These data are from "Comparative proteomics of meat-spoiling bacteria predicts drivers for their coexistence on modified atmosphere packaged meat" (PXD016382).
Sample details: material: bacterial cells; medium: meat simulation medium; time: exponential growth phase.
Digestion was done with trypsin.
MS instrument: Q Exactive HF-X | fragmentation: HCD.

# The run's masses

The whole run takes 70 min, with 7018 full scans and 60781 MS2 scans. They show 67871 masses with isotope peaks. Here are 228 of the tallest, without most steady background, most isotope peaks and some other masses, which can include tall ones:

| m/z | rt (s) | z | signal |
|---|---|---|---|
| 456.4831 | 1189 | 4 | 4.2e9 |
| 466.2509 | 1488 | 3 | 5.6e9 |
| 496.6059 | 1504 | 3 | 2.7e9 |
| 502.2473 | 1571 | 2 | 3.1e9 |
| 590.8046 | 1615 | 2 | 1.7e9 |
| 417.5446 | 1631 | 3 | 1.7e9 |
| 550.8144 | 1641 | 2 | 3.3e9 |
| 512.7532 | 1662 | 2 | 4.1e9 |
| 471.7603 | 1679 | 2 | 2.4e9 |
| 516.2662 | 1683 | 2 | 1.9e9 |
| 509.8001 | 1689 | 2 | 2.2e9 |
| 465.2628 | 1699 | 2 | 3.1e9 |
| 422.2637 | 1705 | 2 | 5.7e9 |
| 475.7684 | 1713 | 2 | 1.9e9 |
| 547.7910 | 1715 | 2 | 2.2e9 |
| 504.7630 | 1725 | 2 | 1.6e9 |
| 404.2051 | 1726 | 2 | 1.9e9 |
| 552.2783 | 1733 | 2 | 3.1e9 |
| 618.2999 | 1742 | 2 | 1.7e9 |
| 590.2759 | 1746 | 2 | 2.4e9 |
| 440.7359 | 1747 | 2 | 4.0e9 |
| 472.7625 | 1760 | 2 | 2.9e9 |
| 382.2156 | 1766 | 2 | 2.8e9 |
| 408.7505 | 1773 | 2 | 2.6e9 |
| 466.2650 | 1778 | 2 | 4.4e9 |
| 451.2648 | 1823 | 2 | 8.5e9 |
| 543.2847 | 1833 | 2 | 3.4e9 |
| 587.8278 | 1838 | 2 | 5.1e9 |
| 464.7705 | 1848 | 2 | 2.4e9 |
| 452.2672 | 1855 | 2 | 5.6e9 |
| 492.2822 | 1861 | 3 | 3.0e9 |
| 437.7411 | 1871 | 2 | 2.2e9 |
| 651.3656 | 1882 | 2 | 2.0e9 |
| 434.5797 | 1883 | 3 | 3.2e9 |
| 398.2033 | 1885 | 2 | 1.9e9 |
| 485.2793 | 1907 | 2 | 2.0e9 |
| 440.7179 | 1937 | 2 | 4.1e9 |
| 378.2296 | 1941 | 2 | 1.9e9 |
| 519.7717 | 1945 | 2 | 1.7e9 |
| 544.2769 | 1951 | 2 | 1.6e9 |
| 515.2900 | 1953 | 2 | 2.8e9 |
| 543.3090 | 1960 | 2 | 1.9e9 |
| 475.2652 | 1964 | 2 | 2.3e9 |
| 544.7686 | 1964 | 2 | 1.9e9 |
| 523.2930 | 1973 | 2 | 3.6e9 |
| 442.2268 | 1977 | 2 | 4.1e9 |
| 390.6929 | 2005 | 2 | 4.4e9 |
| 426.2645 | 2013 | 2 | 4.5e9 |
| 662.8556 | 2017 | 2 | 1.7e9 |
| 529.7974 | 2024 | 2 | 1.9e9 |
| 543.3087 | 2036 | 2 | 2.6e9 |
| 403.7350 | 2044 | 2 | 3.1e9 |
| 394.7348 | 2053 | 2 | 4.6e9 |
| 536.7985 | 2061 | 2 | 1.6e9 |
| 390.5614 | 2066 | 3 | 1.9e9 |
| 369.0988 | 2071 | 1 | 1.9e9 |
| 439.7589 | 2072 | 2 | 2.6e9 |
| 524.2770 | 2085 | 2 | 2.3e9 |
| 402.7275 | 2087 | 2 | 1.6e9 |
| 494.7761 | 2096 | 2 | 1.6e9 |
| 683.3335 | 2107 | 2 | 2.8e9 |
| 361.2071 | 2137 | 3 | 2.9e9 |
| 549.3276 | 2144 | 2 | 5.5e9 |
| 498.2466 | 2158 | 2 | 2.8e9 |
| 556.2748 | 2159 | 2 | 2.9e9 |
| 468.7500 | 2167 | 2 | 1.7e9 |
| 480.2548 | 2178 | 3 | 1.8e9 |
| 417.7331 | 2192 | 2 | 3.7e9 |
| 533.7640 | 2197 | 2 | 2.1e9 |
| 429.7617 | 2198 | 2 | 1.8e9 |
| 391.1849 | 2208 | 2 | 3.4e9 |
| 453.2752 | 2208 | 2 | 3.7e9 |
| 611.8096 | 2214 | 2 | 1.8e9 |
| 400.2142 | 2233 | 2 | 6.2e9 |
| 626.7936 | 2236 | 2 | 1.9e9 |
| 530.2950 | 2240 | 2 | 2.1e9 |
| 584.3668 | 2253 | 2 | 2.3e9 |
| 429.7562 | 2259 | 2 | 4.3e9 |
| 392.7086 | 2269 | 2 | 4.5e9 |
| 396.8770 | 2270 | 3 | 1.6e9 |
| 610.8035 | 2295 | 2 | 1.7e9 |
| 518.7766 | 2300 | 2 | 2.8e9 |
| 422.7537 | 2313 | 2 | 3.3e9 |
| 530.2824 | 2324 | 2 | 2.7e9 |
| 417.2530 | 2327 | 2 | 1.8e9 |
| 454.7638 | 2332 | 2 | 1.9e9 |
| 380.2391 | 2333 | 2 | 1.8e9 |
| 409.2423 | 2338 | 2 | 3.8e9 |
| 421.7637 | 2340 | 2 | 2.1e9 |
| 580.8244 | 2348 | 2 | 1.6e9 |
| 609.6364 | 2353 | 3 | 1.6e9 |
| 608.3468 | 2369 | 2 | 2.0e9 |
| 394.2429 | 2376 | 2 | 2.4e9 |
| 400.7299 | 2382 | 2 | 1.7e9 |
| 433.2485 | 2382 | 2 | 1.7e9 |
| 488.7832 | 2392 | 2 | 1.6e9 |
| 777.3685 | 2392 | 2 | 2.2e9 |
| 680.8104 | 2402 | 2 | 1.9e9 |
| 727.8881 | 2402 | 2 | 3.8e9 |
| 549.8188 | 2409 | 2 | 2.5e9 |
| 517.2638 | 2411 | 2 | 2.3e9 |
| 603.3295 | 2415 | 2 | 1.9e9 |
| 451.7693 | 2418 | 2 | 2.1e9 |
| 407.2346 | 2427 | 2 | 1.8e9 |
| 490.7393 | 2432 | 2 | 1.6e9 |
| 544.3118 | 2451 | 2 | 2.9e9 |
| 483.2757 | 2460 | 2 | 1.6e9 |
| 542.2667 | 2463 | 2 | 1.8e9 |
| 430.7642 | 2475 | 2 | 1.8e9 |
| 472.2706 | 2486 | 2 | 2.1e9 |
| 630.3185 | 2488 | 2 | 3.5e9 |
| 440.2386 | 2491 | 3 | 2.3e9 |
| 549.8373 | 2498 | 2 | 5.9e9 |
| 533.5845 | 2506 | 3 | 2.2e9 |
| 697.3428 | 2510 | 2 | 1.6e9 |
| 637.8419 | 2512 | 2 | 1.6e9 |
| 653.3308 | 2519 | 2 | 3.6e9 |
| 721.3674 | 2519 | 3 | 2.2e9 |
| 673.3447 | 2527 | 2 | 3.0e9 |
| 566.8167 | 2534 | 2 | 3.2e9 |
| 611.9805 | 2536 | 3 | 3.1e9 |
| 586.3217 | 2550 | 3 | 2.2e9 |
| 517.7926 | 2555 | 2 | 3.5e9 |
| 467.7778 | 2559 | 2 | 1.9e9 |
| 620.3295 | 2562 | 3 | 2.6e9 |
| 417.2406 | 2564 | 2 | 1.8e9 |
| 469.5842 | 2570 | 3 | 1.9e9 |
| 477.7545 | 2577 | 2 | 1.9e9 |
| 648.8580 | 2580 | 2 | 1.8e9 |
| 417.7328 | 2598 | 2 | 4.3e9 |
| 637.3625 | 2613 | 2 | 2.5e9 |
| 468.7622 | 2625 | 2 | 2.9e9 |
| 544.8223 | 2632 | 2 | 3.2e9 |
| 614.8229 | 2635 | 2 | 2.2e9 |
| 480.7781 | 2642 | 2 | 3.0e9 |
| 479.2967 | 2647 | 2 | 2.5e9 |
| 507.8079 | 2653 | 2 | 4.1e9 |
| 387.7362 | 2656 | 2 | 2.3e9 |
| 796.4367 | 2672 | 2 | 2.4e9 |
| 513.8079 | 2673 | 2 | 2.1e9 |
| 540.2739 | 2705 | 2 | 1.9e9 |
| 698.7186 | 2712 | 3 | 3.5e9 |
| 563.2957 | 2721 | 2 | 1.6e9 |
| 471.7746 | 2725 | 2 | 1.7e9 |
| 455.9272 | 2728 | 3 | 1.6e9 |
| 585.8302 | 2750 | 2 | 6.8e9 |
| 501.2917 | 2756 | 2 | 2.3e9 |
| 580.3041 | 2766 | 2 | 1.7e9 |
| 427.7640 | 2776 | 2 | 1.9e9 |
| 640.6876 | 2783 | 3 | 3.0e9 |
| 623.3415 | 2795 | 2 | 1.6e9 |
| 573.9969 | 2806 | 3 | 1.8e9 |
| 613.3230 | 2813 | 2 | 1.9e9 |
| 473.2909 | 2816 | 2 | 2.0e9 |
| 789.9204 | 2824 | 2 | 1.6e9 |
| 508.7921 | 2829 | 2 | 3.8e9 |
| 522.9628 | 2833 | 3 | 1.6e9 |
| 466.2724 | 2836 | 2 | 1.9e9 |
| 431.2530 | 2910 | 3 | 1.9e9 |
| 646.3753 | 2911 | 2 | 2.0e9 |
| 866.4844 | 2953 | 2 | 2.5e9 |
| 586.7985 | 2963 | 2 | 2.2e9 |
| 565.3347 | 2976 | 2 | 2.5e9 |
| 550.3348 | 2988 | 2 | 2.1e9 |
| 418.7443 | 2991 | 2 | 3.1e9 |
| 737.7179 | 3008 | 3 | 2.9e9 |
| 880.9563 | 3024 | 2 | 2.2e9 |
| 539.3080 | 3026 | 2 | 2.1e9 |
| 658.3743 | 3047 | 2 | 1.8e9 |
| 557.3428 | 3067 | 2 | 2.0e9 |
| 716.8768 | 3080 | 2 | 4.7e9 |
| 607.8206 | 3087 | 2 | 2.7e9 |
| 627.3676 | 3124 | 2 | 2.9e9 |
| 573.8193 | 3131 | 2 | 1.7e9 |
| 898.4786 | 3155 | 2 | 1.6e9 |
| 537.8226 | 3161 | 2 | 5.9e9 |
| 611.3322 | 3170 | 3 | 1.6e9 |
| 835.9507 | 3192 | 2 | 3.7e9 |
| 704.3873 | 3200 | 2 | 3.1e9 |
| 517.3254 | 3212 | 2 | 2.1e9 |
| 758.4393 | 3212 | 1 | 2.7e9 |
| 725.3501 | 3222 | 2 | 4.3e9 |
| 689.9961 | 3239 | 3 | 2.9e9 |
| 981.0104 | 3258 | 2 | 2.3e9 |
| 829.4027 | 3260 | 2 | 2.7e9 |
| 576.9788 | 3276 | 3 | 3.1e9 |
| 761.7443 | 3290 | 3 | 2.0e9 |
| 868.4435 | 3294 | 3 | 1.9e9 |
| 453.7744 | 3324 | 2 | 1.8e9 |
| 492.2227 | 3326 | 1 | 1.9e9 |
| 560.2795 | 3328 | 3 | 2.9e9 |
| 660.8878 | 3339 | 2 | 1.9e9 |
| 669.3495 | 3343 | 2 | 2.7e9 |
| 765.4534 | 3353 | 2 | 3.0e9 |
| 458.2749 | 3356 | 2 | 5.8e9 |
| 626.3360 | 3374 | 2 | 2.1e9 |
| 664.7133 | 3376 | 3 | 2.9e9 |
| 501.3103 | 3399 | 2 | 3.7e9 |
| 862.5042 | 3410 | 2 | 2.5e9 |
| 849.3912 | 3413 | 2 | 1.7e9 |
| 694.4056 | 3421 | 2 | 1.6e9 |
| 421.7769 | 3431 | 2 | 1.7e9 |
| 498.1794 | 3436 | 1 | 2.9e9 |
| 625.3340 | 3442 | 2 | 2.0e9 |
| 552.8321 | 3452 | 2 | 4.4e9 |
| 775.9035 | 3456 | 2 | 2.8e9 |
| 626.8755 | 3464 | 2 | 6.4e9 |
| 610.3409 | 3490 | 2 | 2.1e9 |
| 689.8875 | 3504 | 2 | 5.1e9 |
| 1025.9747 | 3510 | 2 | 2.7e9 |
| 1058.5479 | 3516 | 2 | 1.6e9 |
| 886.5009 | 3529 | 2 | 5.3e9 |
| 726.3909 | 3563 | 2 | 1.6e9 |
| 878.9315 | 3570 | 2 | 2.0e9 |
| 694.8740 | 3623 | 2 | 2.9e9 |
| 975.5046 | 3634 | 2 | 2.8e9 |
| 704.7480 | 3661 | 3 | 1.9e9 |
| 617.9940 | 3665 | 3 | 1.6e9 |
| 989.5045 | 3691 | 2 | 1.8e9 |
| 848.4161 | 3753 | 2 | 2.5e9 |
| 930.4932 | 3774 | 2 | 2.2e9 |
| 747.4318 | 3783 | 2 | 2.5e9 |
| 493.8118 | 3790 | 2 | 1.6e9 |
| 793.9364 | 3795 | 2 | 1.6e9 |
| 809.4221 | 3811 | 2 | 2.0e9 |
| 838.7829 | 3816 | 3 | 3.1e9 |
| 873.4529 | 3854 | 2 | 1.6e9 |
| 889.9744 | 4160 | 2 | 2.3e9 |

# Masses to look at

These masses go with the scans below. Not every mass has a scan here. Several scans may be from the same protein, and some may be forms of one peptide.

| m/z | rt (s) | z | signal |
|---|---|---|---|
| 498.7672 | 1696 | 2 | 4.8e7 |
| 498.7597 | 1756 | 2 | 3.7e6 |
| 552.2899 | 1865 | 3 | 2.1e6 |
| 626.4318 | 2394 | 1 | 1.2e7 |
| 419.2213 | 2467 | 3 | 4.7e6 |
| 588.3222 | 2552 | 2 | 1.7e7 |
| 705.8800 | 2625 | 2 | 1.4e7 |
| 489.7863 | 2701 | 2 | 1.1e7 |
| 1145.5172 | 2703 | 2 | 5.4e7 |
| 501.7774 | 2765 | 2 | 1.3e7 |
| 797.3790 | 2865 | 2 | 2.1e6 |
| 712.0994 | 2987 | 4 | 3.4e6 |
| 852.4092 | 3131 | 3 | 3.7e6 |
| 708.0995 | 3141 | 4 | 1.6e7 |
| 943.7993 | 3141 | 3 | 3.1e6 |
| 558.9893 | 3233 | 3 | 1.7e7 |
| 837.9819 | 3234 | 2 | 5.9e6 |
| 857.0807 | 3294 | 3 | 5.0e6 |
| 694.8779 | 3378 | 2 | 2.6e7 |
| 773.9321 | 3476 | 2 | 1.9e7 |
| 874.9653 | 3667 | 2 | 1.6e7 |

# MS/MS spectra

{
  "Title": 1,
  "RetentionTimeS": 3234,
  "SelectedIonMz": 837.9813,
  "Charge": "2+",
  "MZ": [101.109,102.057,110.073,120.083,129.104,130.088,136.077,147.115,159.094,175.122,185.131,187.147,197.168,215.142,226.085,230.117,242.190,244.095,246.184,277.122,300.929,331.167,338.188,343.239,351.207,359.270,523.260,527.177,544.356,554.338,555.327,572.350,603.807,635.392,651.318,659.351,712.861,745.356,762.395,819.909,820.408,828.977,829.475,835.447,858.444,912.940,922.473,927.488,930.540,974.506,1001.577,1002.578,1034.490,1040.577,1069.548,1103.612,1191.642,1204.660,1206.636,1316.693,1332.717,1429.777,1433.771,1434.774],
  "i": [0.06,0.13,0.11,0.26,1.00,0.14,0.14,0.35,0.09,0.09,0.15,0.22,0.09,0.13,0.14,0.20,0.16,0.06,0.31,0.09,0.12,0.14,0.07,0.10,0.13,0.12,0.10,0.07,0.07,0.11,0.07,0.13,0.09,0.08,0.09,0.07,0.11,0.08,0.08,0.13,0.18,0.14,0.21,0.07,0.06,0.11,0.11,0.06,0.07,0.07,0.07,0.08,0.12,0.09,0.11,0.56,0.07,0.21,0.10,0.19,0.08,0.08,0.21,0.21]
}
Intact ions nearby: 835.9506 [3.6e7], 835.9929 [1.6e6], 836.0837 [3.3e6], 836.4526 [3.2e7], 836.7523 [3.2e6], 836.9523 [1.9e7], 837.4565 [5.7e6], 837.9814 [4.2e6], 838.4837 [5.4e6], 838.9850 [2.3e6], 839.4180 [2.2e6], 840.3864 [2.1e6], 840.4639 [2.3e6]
What it could be:
1) KITQTPEEIFEIVK	near certain
Source protein: Nitroreductase family protein (KII88_07520, A0AB35G0W0)
Peak annotations: 129.10 -> y1-H2O; 1103.61 -> y9; 147.12 -> y1; 246.18 -> y2; 120.08 -> imm(F); 829.48 -> precursor-NH3^2; 1434.77 -> y12 M+1; 1433.77 -> y12; 1204.66 -> y10; 1316.69 -> b11; 242.19 -> b2; 331.17 -> internal-TQT; 828.98 -> precursor-H2O^2; 130.09 -> y1-NH3; 572.35 -> b5; 102.06 -> imm(E); 359.27 -> y3; 554.34 -> b5-H2O; 343.24 -> b3; 1040.58 -> b9; 1332.72 -> y11; 1429.78 -> b12; 555.33 -> b5-NH3; 544.36 -> a5; 101.11 -> a1; 927.49 -> b8

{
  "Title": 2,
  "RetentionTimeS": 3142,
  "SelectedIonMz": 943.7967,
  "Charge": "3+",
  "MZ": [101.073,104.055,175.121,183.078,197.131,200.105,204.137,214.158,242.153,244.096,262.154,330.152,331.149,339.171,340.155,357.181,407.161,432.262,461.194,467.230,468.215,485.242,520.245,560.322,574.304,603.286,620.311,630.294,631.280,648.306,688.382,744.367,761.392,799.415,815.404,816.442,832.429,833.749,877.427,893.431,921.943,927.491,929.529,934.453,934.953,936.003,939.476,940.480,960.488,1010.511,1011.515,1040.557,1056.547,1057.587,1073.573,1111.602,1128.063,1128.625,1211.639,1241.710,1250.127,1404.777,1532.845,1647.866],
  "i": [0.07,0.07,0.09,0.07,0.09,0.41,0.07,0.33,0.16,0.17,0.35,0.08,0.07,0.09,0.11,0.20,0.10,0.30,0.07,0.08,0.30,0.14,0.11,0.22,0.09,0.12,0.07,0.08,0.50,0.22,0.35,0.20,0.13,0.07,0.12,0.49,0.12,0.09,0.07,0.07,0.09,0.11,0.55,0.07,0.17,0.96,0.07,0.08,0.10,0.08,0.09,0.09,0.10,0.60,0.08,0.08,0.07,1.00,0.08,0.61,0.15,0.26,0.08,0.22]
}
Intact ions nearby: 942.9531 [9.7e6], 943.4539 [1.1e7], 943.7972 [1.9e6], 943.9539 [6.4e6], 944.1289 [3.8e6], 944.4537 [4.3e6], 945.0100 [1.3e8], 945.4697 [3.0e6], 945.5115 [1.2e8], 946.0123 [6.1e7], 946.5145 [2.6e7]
What it could be:
1) AQMPFGSIESPADDKTFVVDEDRFK	toss-up
Source protein: Nitroreductase family protein (KII88_07520, A0AB35G0W0), if the peptide is right
Peak annotations: 200.11 -> b2; 1250.13 -> y22^2; 339.17 -> y5-NH3^2; 833.75 -> y22^3; 183.08 -> b2-NH3; 104.06 -> imm(M); 877.43 -> y23^3; 101.07 -> imm(Q); 1128.06 -> y20^2; 331.15 -> b3
Likely also present: TPMMWDIAHEVGQNAGK (2+), giving 204.14 -> y2; 330.15 -> b3; 461.19 -> b4; 574.30 -> y6; 939.48 -> y9; 1010.51 -> y10

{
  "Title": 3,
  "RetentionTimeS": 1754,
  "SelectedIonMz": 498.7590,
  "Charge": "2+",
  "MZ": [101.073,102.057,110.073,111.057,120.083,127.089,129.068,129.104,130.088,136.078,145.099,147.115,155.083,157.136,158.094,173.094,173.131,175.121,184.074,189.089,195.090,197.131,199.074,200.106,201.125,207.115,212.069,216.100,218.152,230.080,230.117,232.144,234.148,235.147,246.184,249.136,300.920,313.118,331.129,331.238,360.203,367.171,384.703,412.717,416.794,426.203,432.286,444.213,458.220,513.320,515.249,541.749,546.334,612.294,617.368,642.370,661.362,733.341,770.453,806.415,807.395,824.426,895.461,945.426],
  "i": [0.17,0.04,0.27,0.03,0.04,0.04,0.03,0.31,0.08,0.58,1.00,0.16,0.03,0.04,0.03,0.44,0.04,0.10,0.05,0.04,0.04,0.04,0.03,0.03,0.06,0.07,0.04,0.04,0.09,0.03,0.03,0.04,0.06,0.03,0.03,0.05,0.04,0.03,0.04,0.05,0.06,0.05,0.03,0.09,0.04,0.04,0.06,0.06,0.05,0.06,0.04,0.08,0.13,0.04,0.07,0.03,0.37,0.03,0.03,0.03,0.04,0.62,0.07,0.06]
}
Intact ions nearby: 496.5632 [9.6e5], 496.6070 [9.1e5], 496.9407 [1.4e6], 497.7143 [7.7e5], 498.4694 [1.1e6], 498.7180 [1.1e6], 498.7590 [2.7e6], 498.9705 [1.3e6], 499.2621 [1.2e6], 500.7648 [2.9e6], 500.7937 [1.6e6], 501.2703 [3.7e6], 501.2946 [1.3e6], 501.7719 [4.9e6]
What it could be:
1) TAYN(deam)NTLAK	near certain
Source protein: Nitroreductase family protein (KII88_07520, A0AB35G0W0)
Peak annotations: 145.10 -> a2; 824.43 -> y7; 136.08 -> imm(Y); 173.09 -> b2; 661.36 -> y6; 129.10 -> y1-H2O; 147.12 -> y1; 546.33 -> y5; 412.72 -> y7^2; 218.15 -> y2; 130.09 -> y1-NH3; 895.46 -> y8; 444.21 -> internal-N(deam)NTL; 201.13 -> y2-NH3; 432.29 -> y4; 331.24 -> y3; 216.10 -> internal-NT; 331.13 -> internal-N(deam)NT; 807.40 -> y7-NH3; 313.12 -> internal-N(deam)NT-H2O; 155.08 -> b2-H2O; 806.42 -> y7-H2O; 230.08 -> internal-N(deam)N

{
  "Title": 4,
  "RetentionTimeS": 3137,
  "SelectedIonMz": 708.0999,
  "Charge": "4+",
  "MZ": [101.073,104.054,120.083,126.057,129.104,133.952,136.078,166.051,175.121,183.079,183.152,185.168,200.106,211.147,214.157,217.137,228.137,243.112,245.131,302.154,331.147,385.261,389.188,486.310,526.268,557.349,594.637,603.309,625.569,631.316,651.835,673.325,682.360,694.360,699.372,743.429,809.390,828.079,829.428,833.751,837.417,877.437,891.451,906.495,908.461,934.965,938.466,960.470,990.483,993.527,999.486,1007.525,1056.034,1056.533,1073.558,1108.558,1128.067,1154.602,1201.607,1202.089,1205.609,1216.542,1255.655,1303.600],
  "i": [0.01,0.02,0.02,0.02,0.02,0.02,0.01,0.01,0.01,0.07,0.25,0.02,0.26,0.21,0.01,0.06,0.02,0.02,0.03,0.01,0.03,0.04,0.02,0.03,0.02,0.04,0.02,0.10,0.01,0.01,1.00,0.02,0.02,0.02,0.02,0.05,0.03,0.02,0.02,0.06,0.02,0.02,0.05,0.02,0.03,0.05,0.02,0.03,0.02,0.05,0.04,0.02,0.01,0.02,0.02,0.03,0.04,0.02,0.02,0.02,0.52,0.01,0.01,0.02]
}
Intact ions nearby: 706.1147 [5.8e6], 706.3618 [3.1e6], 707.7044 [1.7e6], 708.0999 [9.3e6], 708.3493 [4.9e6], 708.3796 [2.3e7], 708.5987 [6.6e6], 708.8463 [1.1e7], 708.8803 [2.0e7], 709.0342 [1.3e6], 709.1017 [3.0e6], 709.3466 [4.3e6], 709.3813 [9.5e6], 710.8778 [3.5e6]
What it could be:
1) AQMPFGSIESPADDKTFVVDEDRFK	near certain
Source protein: Nitroreductase family protein (KII88_07520, A0AB35G0W0)
Peak annotations: 200.11 -> b2; 183.08 -> b2-NH3; 833.75 -> y22^3; 217.14 -> y3-NH3^2; 891.45 -> y15^2; 934.97 -> y16^2; 1128.07 -> y20^2; 999.49 -> y17^2; 908.46 -> y7; 809.39 -> y6; 331.15 -> b3; 694.36 -> y5; 120.08 -> imm(F); 594.64 -> y15^3; 877.44 -> y23^3; 1056.53 -> y18^2 M+1; 104.05 -> imm(M); 389.19 -> internal-PFGS; 129.10 -> y1-H2O; 1007.53 -> y8; 990.48 -> y17-H2O^2; 1154.60 -> y9; 1201.61 -> y21^2; 1255.66 -> y10; 101.07 -> imm(Q); 302.15 -> internal-PFG; 625.57 -> y22^4; 631.32 -> internal-PFGSIE; 1056.03 -> y18^2
Likely also present: LPPDSYWATPLR (2+), giving 175.12 -> y1; 211.15 -> b2; 385.26 -> y3; 486.31 -> y4; 557.35 -> y5; 673.33 -> b6; 743.43 -> y6; 906.50 -> y7; 993.53 -> y8; 1108.56 -> y9; 1205.61 -> y10

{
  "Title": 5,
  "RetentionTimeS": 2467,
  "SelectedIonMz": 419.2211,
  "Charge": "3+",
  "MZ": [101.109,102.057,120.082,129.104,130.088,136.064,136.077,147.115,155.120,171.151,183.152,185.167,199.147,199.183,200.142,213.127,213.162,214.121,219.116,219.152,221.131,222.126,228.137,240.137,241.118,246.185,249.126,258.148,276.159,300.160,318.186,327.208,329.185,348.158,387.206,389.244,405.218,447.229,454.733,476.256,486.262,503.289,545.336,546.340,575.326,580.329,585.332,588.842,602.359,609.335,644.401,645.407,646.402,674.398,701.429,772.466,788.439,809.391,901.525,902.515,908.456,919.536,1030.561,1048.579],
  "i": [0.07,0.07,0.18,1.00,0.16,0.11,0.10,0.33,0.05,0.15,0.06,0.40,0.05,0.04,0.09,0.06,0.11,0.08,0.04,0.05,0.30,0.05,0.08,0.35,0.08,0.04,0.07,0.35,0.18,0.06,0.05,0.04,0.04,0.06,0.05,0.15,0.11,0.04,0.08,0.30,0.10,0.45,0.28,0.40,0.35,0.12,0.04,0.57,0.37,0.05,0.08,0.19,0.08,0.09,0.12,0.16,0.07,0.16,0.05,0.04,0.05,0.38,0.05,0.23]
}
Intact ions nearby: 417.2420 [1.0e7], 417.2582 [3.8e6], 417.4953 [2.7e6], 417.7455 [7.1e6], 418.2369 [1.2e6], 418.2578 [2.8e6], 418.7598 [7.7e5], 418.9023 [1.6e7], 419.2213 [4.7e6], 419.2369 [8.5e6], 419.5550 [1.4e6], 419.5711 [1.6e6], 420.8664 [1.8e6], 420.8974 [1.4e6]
What it could be:
1) TFVVDEDRFK	very likely
Source protein: Nitroreductase family protein (KII88_07520, A0AB35G0W0)
Peak annotations: 129.10 -> y1-H2O; 147.12 -> y1; 221.13 -> a2; 120.08 -> imm(F); 809.39 -> y6; 130.09 -> y1-NH3; 454.73 -> y7^2; 102.06 -> imm(E); 249.13 -> b2; 101.11 -> imm(K); 908.46 -> y7

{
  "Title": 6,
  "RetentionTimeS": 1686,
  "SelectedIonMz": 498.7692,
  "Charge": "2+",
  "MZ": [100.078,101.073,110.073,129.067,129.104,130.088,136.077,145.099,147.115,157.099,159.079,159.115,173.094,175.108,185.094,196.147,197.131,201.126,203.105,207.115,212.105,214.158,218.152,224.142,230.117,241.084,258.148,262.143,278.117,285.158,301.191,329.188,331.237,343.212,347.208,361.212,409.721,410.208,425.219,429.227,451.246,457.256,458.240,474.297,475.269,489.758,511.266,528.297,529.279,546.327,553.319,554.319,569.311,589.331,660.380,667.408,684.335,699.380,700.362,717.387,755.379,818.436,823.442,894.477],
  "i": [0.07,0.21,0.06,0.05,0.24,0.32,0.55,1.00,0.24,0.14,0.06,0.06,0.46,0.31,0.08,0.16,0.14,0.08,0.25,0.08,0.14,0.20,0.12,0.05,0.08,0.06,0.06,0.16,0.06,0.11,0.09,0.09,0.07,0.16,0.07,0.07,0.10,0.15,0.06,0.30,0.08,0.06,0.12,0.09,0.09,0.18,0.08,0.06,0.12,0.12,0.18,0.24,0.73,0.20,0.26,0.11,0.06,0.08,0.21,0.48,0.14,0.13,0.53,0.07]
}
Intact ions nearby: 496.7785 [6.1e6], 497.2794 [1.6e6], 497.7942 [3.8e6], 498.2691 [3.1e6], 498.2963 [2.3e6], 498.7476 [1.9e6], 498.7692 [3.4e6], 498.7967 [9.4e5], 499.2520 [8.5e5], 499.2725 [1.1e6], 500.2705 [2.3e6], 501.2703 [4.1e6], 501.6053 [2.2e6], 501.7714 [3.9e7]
What it could be:
1) TAYNNTLAK picked at isotope +1	near certain
Source protein: Nitroreductase family protein (KII88_07520, A0AB35G0W0)
Peak annotations: 145.10 -> a2; 136.08 -> imm(Y); 823.44 -> y7; 173.09 -> b2; 130.09 -> y1-NH3; 660.38 -> y6; 129.10 -> y1-H2O; 147.12 -> y1; 489.76 -> precursor-NH3^2; 546.33 -> y5; 218.15 -> y2; 329.19 -> internal-NTL; 201.13 -> y2-NH3; 894.48 -> y8; 331.24 -> y3

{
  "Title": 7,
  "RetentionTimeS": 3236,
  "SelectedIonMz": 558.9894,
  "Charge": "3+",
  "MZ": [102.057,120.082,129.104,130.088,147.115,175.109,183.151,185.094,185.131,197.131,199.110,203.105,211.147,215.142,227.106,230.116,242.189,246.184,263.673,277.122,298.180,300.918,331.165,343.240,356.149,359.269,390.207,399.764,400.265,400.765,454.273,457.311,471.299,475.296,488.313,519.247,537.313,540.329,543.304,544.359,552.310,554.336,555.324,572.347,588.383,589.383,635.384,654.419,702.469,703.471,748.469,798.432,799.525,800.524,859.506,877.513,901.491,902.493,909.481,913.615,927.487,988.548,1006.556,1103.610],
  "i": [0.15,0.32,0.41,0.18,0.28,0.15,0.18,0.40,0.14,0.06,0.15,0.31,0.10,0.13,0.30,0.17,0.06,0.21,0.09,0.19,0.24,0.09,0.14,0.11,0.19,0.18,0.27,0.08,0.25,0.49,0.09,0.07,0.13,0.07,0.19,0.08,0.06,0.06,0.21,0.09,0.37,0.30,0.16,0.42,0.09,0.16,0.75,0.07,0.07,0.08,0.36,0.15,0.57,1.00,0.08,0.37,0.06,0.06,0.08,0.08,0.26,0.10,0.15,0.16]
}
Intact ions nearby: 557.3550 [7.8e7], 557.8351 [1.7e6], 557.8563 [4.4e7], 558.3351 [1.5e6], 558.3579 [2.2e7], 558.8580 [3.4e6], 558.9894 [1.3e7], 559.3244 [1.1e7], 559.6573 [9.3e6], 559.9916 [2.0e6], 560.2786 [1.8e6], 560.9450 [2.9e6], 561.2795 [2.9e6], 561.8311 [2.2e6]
Same neutral mass as scan 1, at another charge and at about the same time. The peaks in common include scan 1's b2, b3, b5, b8, y1, y2, y3 and y9.
What it could be:
1) KITQTPEEIFEIVK	near certain
Source protein: Nitroreductase family protein (KII88_07520, A0AB35G0W0)
Peak annotations: 635.38 -> y5; 572.35 -> b5; 129.10 -> y1-H2O; 552.31 -> y9^2; 877.51 -> y7; 748.47 -> y6; 120.08 -> imm(F); 227.11 -> internal-PE; 554.34 -> b5-H2O; 147.12 -> y1; 390.21 -> internal-EIF; 927.49 -> b8; 543.30 -> y9-H2O^2; 246.18 -> y2; 488.31 -> y4; 277.12 -> internal-FE; 356.15 -> internal-PEE; 359.27 -> y3; 130.09 -> y1-NH3; 230.12 -> internal-TQ; 555.32 -> b5-NH3; 1103.61 -> y9; 102.06 -> imm(E); 1006.56 -> y8; 199.11 -> internal-TP; 331.17 -> internal-TQT; 471.30 -> b4; 215.14 -> internal-IT; 343.24 -> b3; 988.55 -> y8-H2O; 454.27 -> b4-NH3; 859.51 -> y7-H2O; 909.48 -> b8-H2O; 242.19 -> b2; 197.13 -> internal-IT-H2O

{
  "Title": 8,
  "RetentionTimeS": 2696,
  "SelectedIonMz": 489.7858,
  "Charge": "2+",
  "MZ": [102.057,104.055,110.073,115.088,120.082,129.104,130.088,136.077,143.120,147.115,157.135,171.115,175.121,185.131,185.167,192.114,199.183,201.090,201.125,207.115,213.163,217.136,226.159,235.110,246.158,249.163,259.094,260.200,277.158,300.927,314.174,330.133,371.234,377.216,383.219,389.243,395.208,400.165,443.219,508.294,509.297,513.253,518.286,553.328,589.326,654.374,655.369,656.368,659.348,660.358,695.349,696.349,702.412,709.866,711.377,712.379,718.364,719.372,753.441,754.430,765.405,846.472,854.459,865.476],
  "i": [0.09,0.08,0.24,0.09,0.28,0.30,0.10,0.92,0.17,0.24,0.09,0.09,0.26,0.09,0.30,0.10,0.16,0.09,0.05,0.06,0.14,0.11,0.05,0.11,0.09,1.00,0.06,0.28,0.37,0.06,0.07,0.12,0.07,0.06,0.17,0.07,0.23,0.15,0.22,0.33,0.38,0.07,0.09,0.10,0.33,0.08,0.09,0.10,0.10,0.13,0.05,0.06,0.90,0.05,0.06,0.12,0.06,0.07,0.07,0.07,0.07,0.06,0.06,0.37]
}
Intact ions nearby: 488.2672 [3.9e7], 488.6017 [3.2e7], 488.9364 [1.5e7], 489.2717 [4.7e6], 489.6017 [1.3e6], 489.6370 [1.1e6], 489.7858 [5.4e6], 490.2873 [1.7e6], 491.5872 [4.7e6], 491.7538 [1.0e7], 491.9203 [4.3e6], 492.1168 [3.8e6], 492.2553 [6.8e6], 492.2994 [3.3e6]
What it could be:
1) IYLAEEIK	near certain
Source protein: D-ribose pyranase (rbsD, A0AB35FZE4)
Peak annotations: 249.16 -> a2; 136.08 -> imm(Y); 702.41 -> y6; 277.16 -> b2; 865.48 -> y7; 589.33 -> y5; 129.10 -> y1-H2O; 260.20 -> y2; 147.12 -> y1; 443.22 -> internal-LAEE; 330.13 -> internal-AEE; 130.09 -> y1-NH3; 185.13 -> internal-LA; 518.29 -> y4; 102.06 -> imm(E); 157.14 -> internal-LA-CO; 201.09 -> internal-AE; 314.17 -> internal-LAE; 371.23 -> y3-H2O; 389.24 -> y3; 719.37 -> b6; 259.09 -> internal-EE

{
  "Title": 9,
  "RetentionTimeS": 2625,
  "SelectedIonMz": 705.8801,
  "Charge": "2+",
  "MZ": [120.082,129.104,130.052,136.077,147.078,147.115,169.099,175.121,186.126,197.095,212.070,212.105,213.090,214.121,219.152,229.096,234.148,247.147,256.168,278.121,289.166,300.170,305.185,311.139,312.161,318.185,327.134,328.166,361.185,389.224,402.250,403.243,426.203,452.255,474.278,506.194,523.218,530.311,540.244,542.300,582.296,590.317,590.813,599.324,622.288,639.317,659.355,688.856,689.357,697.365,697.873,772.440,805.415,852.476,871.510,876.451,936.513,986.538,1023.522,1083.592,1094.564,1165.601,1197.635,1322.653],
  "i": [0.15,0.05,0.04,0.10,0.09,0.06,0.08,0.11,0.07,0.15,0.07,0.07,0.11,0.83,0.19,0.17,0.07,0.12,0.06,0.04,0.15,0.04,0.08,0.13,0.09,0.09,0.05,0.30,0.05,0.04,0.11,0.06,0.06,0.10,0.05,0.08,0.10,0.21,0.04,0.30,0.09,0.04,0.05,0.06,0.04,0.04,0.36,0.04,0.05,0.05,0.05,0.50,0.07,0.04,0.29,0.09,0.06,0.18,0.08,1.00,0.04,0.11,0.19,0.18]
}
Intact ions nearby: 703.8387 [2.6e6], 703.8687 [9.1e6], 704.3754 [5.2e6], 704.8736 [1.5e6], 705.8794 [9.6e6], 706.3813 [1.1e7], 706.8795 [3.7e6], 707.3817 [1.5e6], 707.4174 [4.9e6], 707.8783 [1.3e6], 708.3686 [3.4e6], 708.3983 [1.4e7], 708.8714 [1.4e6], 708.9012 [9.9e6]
What it could be:
1) VNNPDVLEQINR	near certain
Source protein: D-ribose pyranase (rbsD, A0AB35FZE4)
Peak annotations: 1083.59 -> y9; 214.12 -> b2; 772.44 -> y6; 659.36 -> y5; 542.30 -> y9^2; 328.17 -> b3; 871.51 -> y7; 530.31 -> y4; 1197.64 -> y10; 986.54 -> y8; 229.10 -> internal-NN; 289.17 -> y2; 197.10 -> b2-NH3; 311.14 -> b3-NH3; 213.09 -> internal-PD; 402.25 -> y3; 175.12 -> y1; 523.22 -> b5-NH3; 312.16 -> internal-PDV; 212.11 -> internal-NP; 186.13 -> a2; 599.32 -> y10^2; 426.20 -> internal-NPDV; 327.13 -> internal-NPD; 590.81 -> y10-NH3^2; 697.87 -> precursor-NH3^2 M+1; 697.37 -> precursor-NH3^2; 639.32 -> b6; 540.24 -> b5; 300.17 -> a3; 590.32 -> y10-H2O^2; 622.29 -> b6-NH3
Likely also present: FVAAFATQDQVSK (2+), giving 147.12 -> y1; 234.15 -> y2; 247.15 -> b2; 318.19 -> b3; 389.22 -> b4; 805.42 -> y7; 876.45 -> y8; 1023.52 -> y9; 1094.56 -> y10; 1165.60 -> y11

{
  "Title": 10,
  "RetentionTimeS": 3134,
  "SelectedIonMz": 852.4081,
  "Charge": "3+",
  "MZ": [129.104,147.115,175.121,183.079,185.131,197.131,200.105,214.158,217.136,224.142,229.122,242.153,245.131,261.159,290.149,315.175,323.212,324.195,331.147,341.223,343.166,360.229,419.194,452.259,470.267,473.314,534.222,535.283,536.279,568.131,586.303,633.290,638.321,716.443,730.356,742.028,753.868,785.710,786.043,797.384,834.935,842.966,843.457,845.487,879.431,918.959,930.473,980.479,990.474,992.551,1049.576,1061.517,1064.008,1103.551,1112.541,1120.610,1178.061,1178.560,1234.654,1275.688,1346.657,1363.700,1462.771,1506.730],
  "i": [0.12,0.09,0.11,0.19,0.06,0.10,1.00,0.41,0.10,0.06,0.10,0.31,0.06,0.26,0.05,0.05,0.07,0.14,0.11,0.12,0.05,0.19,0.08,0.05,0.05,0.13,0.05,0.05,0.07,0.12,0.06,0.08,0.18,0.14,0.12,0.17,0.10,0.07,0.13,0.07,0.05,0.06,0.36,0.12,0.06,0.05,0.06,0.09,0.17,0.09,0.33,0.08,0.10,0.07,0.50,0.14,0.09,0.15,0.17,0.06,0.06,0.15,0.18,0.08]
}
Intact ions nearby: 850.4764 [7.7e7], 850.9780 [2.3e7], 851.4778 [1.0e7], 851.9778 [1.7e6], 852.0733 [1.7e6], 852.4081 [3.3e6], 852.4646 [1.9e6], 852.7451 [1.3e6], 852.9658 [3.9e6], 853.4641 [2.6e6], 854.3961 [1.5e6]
What it could be:
1) AQMPFGSIESPADDKTFVVDEDR picked at isotope +1	near certain
Source protein: Nitroreductase family protein (KII88_07520, A0AB35G0W0)
Peak annotations: 200.11 -> b2; 1112.54 -> y20^2; 183.08 -> b2-NH3; 742.03 -> y20^3; 990.47 -> y18^2; 1178.56 -> y21^2 M+1; 786.04 -> y21^3 M+1; 331.15 -> b3; 175.12 -> y1; 1064.01 -> y19^2; 753.87 -> y13^2; 1178.06 -> y21^2; 980.48 -> y8; 633.29 -> y5; 419.19 -> y3; 1506.73 -> y13; 785.71 -> y21^3; 797.38 -> y14^2; 879.43 -> y7; 534.22 -> y4; 290.15 -> y2

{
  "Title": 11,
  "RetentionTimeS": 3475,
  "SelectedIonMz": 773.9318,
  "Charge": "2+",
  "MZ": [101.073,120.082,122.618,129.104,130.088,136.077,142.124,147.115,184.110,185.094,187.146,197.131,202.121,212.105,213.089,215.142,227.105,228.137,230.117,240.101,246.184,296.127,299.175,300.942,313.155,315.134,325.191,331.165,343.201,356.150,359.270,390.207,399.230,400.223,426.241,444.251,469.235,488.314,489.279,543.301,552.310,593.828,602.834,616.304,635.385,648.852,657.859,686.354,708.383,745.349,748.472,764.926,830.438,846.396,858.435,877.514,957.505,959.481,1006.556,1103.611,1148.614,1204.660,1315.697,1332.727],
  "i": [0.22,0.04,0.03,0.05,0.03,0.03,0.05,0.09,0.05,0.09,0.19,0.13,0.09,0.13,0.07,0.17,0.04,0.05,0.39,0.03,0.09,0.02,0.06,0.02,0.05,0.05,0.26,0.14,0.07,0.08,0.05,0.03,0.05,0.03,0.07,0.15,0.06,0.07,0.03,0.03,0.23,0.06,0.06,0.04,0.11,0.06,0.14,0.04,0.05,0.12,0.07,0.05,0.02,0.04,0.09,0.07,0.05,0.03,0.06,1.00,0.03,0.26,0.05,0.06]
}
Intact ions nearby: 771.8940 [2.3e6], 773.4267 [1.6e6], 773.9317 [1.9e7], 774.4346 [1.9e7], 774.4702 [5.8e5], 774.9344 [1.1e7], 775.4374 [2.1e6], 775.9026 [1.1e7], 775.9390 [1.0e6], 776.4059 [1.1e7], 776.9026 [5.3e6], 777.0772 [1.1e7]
Compared with scan 7, the neutral mass is about 128.10 Da lighter. The peaks in common include scan 7's y3, y4, y5, y6, y7, y8, y9 and y9^2. Shifted by that mass: that scan's b3 to 215.14 (b2 here), b4 to 343.20 (b3 here), b5 to 444.25 (b4 here).
What it could be:
1) ITQTPEEIFEIVK	near certain
Source protein: Nitroreductase family protein (KII88_07520, A0AB35G0W0)
Peak annotations: 1103.61 -> y9; 230.12 -> internal-TQ; 325.19 -> b3-H2O; 1204.66 -> y10; 552.31 -> y9^2; 101.07 -> imm(Q); 187.15 -> a2; 215.14 -> b2; 444.25 -> b4; 657.86 -> y11-H2O^2; 331.17 -> internal-TQT; 197.13 -> b2-H2O; 212.11 -> internal-TQ-H2O; 745.35 -> internal-PEEIFE; 635.39 -> y5; 147.12 -> y1; 202.12 -> internal-TQ-CO; 246.18 -> y2; 356.15 -> internal-PEE; 343.20 -> b3; 748.47 -> y6; 877.51 -> y7; 426.24 -> b4-H2O; 488.31 -> y4; 469.24 -> internal-PEEI; 602.83 -> y10^2; 1332.73 -> y11; 1006.56 -> y8; 593.83 -> y10-H2O^2; 1315.70 -> y11-NH3; 708.38 -> y12-H2O^2; 359.27 -> y3; 764.93 -> precursor-H2O^2; 313.16 -> internal-TQT-H2O; 129.10 -> y1-H2O; 616.30 -> internal-PEEIF; 120.08 -> imm(F); 227.11 -> internal-PE; 130.09 -> y1-NH3; 489.28 -> internal-FEIV; 543.30 -> y9-H2O^2; 390.21 -> internal-EIF

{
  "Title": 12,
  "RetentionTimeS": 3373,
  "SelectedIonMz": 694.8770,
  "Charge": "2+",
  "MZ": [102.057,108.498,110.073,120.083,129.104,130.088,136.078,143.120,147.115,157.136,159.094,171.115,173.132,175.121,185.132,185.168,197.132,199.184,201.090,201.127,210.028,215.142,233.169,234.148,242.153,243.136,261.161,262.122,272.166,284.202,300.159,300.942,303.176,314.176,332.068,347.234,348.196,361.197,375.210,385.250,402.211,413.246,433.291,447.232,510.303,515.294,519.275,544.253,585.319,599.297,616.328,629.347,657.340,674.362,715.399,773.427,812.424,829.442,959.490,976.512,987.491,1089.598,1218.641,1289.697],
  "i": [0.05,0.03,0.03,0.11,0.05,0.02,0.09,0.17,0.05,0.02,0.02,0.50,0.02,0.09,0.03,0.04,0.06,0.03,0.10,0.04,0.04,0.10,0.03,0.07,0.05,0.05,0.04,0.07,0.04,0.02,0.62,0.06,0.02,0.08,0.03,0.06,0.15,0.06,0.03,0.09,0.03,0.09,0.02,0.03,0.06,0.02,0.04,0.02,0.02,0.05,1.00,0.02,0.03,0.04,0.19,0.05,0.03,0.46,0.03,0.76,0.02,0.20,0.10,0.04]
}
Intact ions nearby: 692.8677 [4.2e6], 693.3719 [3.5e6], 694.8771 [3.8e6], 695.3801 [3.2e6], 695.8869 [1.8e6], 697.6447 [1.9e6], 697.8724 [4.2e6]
What it could be:
1) VAEIFNVPSAWR	near certain
Source protein: Nitroreductase family protein (KII88_07520, A0AB35G0W0)
Peak annotations: 616.33 -> y5; 976.51 -> y8; 300.16 -> b3; 171.12 -> b2; 829.44 -> y7; 1089.60 -> y9; 715.40 -> y6; 143.12 -> a2; 120.08 -> imm(F); 215.14 -> internal-EI-CO; 1218.64 -> y10; 201.09 -> internal-AE; 175.12 -> y1; 385.25 -> a4; 413.25 -> b4; 314.18 -> internal-AEI; 262.12 -> internal-FN; 197.13 -> internal-VP; 599.30 -> y5-NH3; 243.14 -> internal-EI; 102.06 -> imm(E); 773.43 -> b7; 519.28 -> y4; 674.36 -> b6; 261.16 -> internal-IF; 272.17 -> a3; 959.49 -> y8-NH3; 375.21 -> internal-IFN; 233.17 -> internal-IF-CO; 159.09 -> imm(W)

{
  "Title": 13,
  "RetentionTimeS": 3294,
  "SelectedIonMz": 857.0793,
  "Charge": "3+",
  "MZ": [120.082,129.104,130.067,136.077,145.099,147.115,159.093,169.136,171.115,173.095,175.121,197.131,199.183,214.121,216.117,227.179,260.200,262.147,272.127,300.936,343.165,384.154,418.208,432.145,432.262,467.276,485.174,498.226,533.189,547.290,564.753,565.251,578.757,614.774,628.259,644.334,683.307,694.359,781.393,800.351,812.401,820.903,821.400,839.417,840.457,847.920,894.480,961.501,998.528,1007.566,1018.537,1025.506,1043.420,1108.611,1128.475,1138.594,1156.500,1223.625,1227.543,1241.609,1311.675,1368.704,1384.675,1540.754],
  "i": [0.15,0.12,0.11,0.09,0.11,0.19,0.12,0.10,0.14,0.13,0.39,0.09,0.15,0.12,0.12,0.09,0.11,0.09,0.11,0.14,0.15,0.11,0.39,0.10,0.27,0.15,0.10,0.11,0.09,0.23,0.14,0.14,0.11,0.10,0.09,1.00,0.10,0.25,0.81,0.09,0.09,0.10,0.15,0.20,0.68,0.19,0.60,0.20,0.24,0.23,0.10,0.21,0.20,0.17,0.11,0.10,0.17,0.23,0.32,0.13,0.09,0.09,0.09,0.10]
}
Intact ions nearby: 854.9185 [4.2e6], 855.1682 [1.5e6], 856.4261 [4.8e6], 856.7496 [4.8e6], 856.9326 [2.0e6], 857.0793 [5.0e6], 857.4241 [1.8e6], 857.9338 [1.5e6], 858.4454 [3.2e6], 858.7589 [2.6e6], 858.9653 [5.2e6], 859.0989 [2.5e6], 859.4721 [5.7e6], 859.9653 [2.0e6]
What it could be:
1) VADMGHMDWLAVGDAGTPVPEGVDK picked at isotope +2	very likely
Source protein: D-ribose pyranase (rbsD, A0AB35FZE4)
Peak annotations: 644.33 -> y6; 840.46 -> y8; 1227.54 -> b11; 998.53 -> y10; 1043.42 -> b9; 147.12 -> y1; 1156.50 -> b10; 343.17 -> internal-AVGD; 171.12 -> b2; 1241.61 -> y13; 129.10 -> y1-H2O; 159.09 -> imm(W); 498.23 -> internal-PEGVD; 272.13 -> internal-VGD; 578.76 -> b10^2

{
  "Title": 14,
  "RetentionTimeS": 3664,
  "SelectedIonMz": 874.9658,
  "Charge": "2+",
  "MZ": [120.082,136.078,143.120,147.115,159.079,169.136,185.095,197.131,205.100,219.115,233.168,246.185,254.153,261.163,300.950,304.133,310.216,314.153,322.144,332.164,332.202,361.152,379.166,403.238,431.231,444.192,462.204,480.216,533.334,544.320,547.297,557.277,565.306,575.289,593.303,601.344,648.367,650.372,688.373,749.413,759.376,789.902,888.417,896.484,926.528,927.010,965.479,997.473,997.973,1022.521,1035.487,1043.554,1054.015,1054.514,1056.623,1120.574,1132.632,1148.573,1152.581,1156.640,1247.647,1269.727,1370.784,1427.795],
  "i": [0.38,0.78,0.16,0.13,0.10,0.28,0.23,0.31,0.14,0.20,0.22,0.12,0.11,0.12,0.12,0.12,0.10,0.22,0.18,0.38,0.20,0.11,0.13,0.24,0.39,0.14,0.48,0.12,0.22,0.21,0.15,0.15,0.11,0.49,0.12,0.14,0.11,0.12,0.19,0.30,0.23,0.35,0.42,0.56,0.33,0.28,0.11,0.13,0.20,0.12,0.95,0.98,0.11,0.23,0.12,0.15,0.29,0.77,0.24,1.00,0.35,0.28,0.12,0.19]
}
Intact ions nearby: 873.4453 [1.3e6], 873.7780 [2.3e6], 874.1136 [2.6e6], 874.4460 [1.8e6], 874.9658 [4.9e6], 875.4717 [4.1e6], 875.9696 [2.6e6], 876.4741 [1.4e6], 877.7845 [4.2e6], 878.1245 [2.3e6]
What it could be:
1) TGYGTILFFTDTSVVK	very likely
Source protein: Nitroreductase family protein (KII88_07520, A0AB35G0W0)
Peak annotations: 1156.64 -> y10; 1043.55 -> y9; 136.08 -> imm(Y); 896.48 -> y8; 575.29 -> b6-H2O; 462.20 -> b5-H2O; 120.08 -> imm(F); 749.41 -> y7; 1269.73 -> y11; 533.33 -> y5; 233.17 -> internal-LF-CO; 688.37 -> b7-H2O; 1427.80 -> y13; 322.14 -> b3; 147.12 -> y1; 379.17 -> b4; 304.13 -> b3-H2O; 1370.78 -> y12; 246.19 -> y2; 480.22 -> b5; 593.30 -> b6; 261.16 -> internal-LF; 565.31 -> a6; 361.15 -> b4-H2O; 648.37 -> y6; 159.08 -> b2

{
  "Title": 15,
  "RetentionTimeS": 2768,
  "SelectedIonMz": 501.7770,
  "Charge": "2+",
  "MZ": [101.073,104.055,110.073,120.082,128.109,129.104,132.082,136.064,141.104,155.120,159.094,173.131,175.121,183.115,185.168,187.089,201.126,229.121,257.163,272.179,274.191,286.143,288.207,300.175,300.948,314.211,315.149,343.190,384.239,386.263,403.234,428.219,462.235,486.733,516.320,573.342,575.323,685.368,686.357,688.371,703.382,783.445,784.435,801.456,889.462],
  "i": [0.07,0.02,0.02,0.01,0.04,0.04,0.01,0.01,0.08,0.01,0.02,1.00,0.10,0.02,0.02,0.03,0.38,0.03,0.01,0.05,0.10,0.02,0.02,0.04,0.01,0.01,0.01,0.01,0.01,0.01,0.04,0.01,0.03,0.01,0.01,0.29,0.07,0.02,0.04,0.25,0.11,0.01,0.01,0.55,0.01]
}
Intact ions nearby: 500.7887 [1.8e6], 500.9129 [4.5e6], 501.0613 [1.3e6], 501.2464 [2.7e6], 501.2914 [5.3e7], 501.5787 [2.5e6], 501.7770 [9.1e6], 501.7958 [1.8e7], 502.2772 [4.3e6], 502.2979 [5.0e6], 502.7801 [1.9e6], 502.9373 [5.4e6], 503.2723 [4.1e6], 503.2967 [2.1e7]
What it could be:
1) LWQLTADR	very likely
Source protein: Nitroreductase family protein (KII88_07520, A0AB35G0W0)
Peak annotations: 703.38 -> y6; 175.12 -> y1; 575.32 -> y5; 101.07 -> imm(Q); 272.18 -> a2; 300.18 -> b2; 686.36 -> y6-NH3; 462.24 -> y4; 159.09 -> imm(W); 685.37 -> y6-H2O; 889.46 -> y7; 343.19 -> y6-H2O^2
Likely also present: TVLDGIEVR (2+), giving 201.13 -> b2; 274.19 -> y2; 314.21 -> b3; 403.23 -> y3; 516.32 -> y4; 573.34 -> y5; 688.37 -> y6; 801.46 -> y7

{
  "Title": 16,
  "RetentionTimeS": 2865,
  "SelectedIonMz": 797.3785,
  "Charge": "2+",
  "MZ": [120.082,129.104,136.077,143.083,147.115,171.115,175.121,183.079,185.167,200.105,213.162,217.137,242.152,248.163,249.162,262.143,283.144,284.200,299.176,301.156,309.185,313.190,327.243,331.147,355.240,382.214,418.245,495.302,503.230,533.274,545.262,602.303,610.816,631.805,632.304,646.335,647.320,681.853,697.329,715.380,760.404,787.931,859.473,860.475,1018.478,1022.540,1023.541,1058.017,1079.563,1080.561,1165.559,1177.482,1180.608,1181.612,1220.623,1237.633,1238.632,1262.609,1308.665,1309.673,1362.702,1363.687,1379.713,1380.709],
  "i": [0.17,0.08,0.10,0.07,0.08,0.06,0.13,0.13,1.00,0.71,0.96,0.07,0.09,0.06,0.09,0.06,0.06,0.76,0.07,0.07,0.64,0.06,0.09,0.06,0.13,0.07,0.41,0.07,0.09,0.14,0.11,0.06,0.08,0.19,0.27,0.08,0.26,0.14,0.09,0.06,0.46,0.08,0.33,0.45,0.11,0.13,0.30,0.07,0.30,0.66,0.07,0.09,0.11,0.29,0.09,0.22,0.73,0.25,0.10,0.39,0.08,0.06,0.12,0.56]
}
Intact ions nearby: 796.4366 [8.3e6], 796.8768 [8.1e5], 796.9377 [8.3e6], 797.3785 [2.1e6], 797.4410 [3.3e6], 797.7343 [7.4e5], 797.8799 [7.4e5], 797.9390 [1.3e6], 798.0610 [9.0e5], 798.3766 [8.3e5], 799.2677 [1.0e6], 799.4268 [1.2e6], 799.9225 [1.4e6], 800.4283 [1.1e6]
What it could be:
1) AQMPFGSIESPADDK picked at isotope +1	very likely
Source protein: Nitroreductase family protein (KII88_07520, A0AB35G0W0)
Peak annotations: 200.11 -> b2; 632.30 -> b6; 1262.61 -> y12; 631.81 -> y12^2; 120.08 -> imm(F); 183.08 -> b2-NH3; 1018.48 -> y10; 545.26 -> y5; 697.33 -> y13^2; 129.10 -> y1-H2O; 147.12 -> y1; 1165.56 -> y11; 331.15 -> b3; 262.14 -> y2

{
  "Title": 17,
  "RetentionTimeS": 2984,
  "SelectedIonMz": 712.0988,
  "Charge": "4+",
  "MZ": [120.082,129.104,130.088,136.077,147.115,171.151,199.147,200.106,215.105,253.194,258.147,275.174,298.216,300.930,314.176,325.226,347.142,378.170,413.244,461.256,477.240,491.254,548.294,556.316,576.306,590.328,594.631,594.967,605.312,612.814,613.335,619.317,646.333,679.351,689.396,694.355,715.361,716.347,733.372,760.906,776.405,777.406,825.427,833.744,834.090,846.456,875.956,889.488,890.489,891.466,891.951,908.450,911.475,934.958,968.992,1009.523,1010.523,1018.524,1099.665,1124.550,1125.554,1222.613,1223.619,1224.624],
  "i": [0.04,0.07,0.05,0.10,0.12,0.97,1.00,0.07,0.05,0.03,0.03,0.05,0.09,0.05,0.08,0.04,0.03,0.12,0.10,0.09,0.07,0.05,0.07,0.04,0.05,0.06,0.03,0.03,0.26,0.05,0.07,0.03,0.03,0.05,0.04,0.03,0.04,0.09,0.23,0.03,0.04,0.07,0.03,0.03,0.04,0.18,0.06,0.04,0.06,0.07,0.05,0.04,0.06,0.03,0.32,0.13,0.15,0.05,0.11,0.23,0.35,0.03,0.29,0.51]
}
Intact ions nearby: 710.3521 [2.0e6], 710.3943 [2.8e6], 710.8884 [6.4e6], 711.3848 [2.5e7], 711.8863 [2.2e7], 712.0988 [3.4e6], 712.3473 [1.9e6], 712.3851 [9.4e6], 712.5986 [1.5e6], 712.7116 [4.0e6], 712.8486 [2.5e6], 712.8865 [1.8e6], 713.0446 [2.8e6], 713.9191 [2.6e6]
Compared with scan 4, this peptide measures about 16.00 Da heavier. The peaks in common include scan 4's b2, y5, y7, y15^3, y16^2 and y22^3. Moved by the same mass: that scan's b3 to 347.14.
What it could be:
1) AQM(ox)PFGSIESPADDKTFVVDEDRFK	very likely
Source protein: Nitroreductase family protein (KII88_07520, A0AB35G0W0)
Peak annotations: 733.37 -> y19^3; 147.12 -> y1; 548.29 -> y4-NH3; 129.10 -> y1-H2O; 200.11 -> b2; 130.09 -> y1-NH3; 120.08 -> imm(F); 908.45 -> y7; 594.97 -> y15^3 M+1; 347.14 -> b3; 694.36 -> y5; 833.74 -> y22^3; 934.96 -> y16^2; 594.63 -> y15^3; 619.32 -> y10-H2O^2

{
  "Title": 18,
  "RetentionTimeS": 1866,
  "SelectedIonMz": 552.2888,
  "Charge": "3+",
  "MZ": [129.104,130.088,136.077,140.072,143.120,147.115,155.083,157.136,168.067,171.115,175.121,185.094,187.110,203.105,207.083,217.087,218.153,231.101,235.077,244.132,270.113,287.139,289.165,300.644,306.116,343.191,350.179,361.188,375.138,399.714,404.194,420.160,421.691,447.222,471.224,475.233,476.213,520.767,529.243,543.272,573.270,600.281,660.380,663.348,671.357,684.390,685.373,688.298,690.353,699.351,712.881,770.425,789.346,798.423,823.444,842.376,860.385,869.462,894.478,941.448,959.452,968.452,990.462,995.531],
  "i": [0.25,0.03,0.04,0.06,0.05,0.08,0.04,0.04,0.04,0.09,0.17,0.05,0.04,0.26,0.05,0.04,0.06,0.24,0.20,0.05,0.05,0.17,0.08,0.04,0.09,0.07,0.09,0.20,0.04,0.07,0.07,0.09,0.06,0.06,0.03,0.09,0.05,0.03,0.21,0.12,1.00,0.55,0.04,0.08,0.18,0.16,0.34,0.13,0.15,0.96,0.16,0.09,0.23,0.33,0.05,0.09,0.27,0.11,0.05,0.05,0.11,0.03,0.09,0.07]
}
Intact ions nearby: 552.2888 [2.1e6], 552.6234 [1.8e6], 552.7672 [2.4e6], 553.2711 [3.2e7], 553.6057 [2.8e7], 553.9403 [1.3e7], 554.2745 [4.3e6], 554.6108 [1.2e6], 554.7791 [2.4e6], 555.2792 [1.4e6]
What it could be:
1) TEVSDKTAYNNTLAK	very likely
Source protein: Nitroreductase family protein (KII88_07520, A0AB35G0W0)
Peak annotations: 203.11 -> a2; 129.10 -> y1-H2O; 231.10 -> b2; 712.88 -> y13^2; 663.35 -> y12^2; 147.12 -> y1; 995.53 -> y9; 218.15 -> y2; 894.48 -> y8; 823.44 -> y7; 136.08 -> imm(Y); 660.38 -> y6; 130.09 -> y1-NH3
Likely also present: REGADAVVATDPDADR (3+), giving 175.12 -> y1; 361.19 -> y3; 476.21 -> y4; 529.24 -> b5; 573.27 -> y5; 600.28 -> b6; 688.30 -> y6; 699.35 -> b7; 789.35 -> y7; 798.42 -> b8; 860.39 -> y8; 869.46 -> b9; 959.45 -> y9

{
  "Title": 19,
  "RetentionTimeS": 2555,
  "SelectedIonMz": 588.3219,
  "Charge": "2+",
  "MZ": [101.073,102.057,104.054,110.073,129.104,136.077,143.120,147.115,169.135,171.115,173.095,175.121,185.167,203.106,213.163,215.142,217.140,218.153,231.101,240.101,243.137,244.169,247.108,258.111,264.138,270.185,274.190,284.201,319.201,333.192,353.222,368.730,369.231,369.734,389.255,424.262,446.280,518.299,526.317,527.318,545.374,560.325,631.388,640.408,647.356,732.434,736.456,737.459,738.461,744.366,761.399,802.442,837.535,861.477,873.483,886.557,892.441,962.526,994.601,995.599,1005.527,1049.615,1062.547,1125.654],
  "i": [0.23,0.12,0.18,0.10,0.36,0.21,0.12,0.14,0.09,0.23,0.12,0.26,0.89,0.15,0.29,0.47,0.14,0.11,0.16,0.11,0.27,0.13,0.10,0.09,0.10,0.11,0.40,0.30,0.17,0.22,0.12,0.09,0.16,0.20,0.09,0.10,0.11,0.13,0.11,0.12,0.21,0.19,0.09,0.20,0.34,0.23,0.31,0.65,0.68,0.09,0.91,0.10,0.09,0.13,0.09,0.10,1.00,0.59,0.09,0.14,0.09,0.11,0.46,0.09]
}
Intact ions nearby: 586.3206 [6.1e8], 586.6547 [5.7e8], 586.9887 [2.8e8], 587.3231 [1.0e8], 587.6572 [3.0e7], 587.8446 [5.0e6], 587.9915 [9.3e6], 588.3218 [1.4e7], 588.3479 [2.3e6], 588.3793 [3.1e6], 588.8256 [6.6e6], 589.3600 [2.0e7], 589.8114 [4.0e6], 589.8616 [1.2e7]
What it could be:
1) IGIMNSNISAR	near certain
Source protein: D-ribose pyranase (rbsD, A0AB35FZE4)
Peak annotations: 892.44 -> y8; 761.40 -> y7; 1062.55 -> y10; 647.36 -> y6; 284.20 -> b3; 175.12 -> y1; 171.12 -> b2; 333.19 -> y3; 560.33 -> y5; 104.05 -> imm(M); 143.12 -> a2; 446.28 -> y4; 1005.53 -> y9; 744.37 -> y7-NH3

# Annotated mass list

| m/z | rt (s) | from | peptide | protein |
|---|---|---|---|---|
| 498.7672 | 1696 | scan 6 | TAYNNTLAK picked at isotope +1 | Nitroreductase family protein (A0AB35G0W0) |
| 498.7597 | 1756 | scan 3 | TAYN(deam)NTLAK | Nitroreductase family protein (A0AB35G0W0) |
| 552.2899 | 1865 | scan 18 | TEVSDKTAYNNTLAK | Nitroreductase family protein (A0AB35G0W0) |
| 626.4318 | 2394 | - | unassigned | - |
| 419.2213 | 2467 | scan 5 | TFVVDEDRFK | Nitroreductase family protein (A0AB35G0W0) |
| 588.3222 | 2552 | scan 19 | IGIMNSNISAR | rbsD |
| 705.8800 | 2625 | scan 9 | VNNPDVLEQINR | rbsD |
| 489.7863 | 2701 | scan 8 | IYLAEEIK | rbsD |
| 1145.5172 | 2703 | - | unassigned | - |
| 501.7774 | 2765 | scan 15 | LWQLTADR | Nitroreductase family protein (A0AB35G0W0) |
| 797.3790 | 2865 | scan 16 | AQMPFGSIESPADDK picked at isotope +1 | Nitroreductase family protein (A0AB35G0W0) |
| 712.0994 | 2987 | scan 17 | AQM(ox)PFGSIESPADDKTFVVDEDRFK | Nitroreductase family protein (A0AB35G0W0) |
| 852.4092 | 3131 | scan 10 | AQMPFGSIESPADDKTFVVDEDR picked at isotope +1 | Nitroreductase family protein (A0AB35G0W0) |
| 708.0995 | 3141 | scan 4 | AQMPFGSIESPADDKTFVVDEDRFK | Nitroreductase family protein (A0AB35G0W0) |
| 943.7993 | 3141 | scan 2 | AQMPFGSIESPADDKTFVVDEDRFK (uncertain) | Nitroreductase family protein (A0AB35G0W0), if the peptide is right |
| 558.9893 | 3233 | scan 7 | KITQTPEEIFEIVK | Nitroreductase family protein (A0AB35G0W0) |
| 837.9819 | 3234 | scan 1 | KITQTPEEIFEIVK | Nitroreductase family protein (A0AB35G0W0) |
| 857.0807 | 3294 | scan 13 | VADMGHMDWLAVGDAGTPVPEGVDK picked at isotope +2 | rbsD |
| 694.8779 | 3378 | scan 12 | VAEIFNVPSAWR | Nitroreductase family protein (A0AB35G0W0) |
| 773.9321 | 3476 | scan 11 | ITQTPEEIFEIVK | Nitroreductase family protein (A0AB35G0W0) |
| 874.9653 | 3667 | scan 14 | TGYGTILFFTDTSVVK | Nitroreductase family protein (A0AB35G0W0) |

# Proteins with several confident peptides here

- Scans 1, 3, 4, 5, 6, 7, 10, 11, 12, 14, 15, 16, 17 and 18: 11 peptides of Nitroreductase family protein (KII88_07520, A0AB35G0W0). These scans cover residues 19-32, 60-67, 70-84, 91-106, 158-169 and 172-196 of its 200 residues. Scan 2 may belong here too.
- Scans 8, 9, 13 and 19: 4 peptides of D-ribose pyranase (rbsD, A0AB35FZE4). These scans cover residues 4-39 and 67-86 of its 132 residues.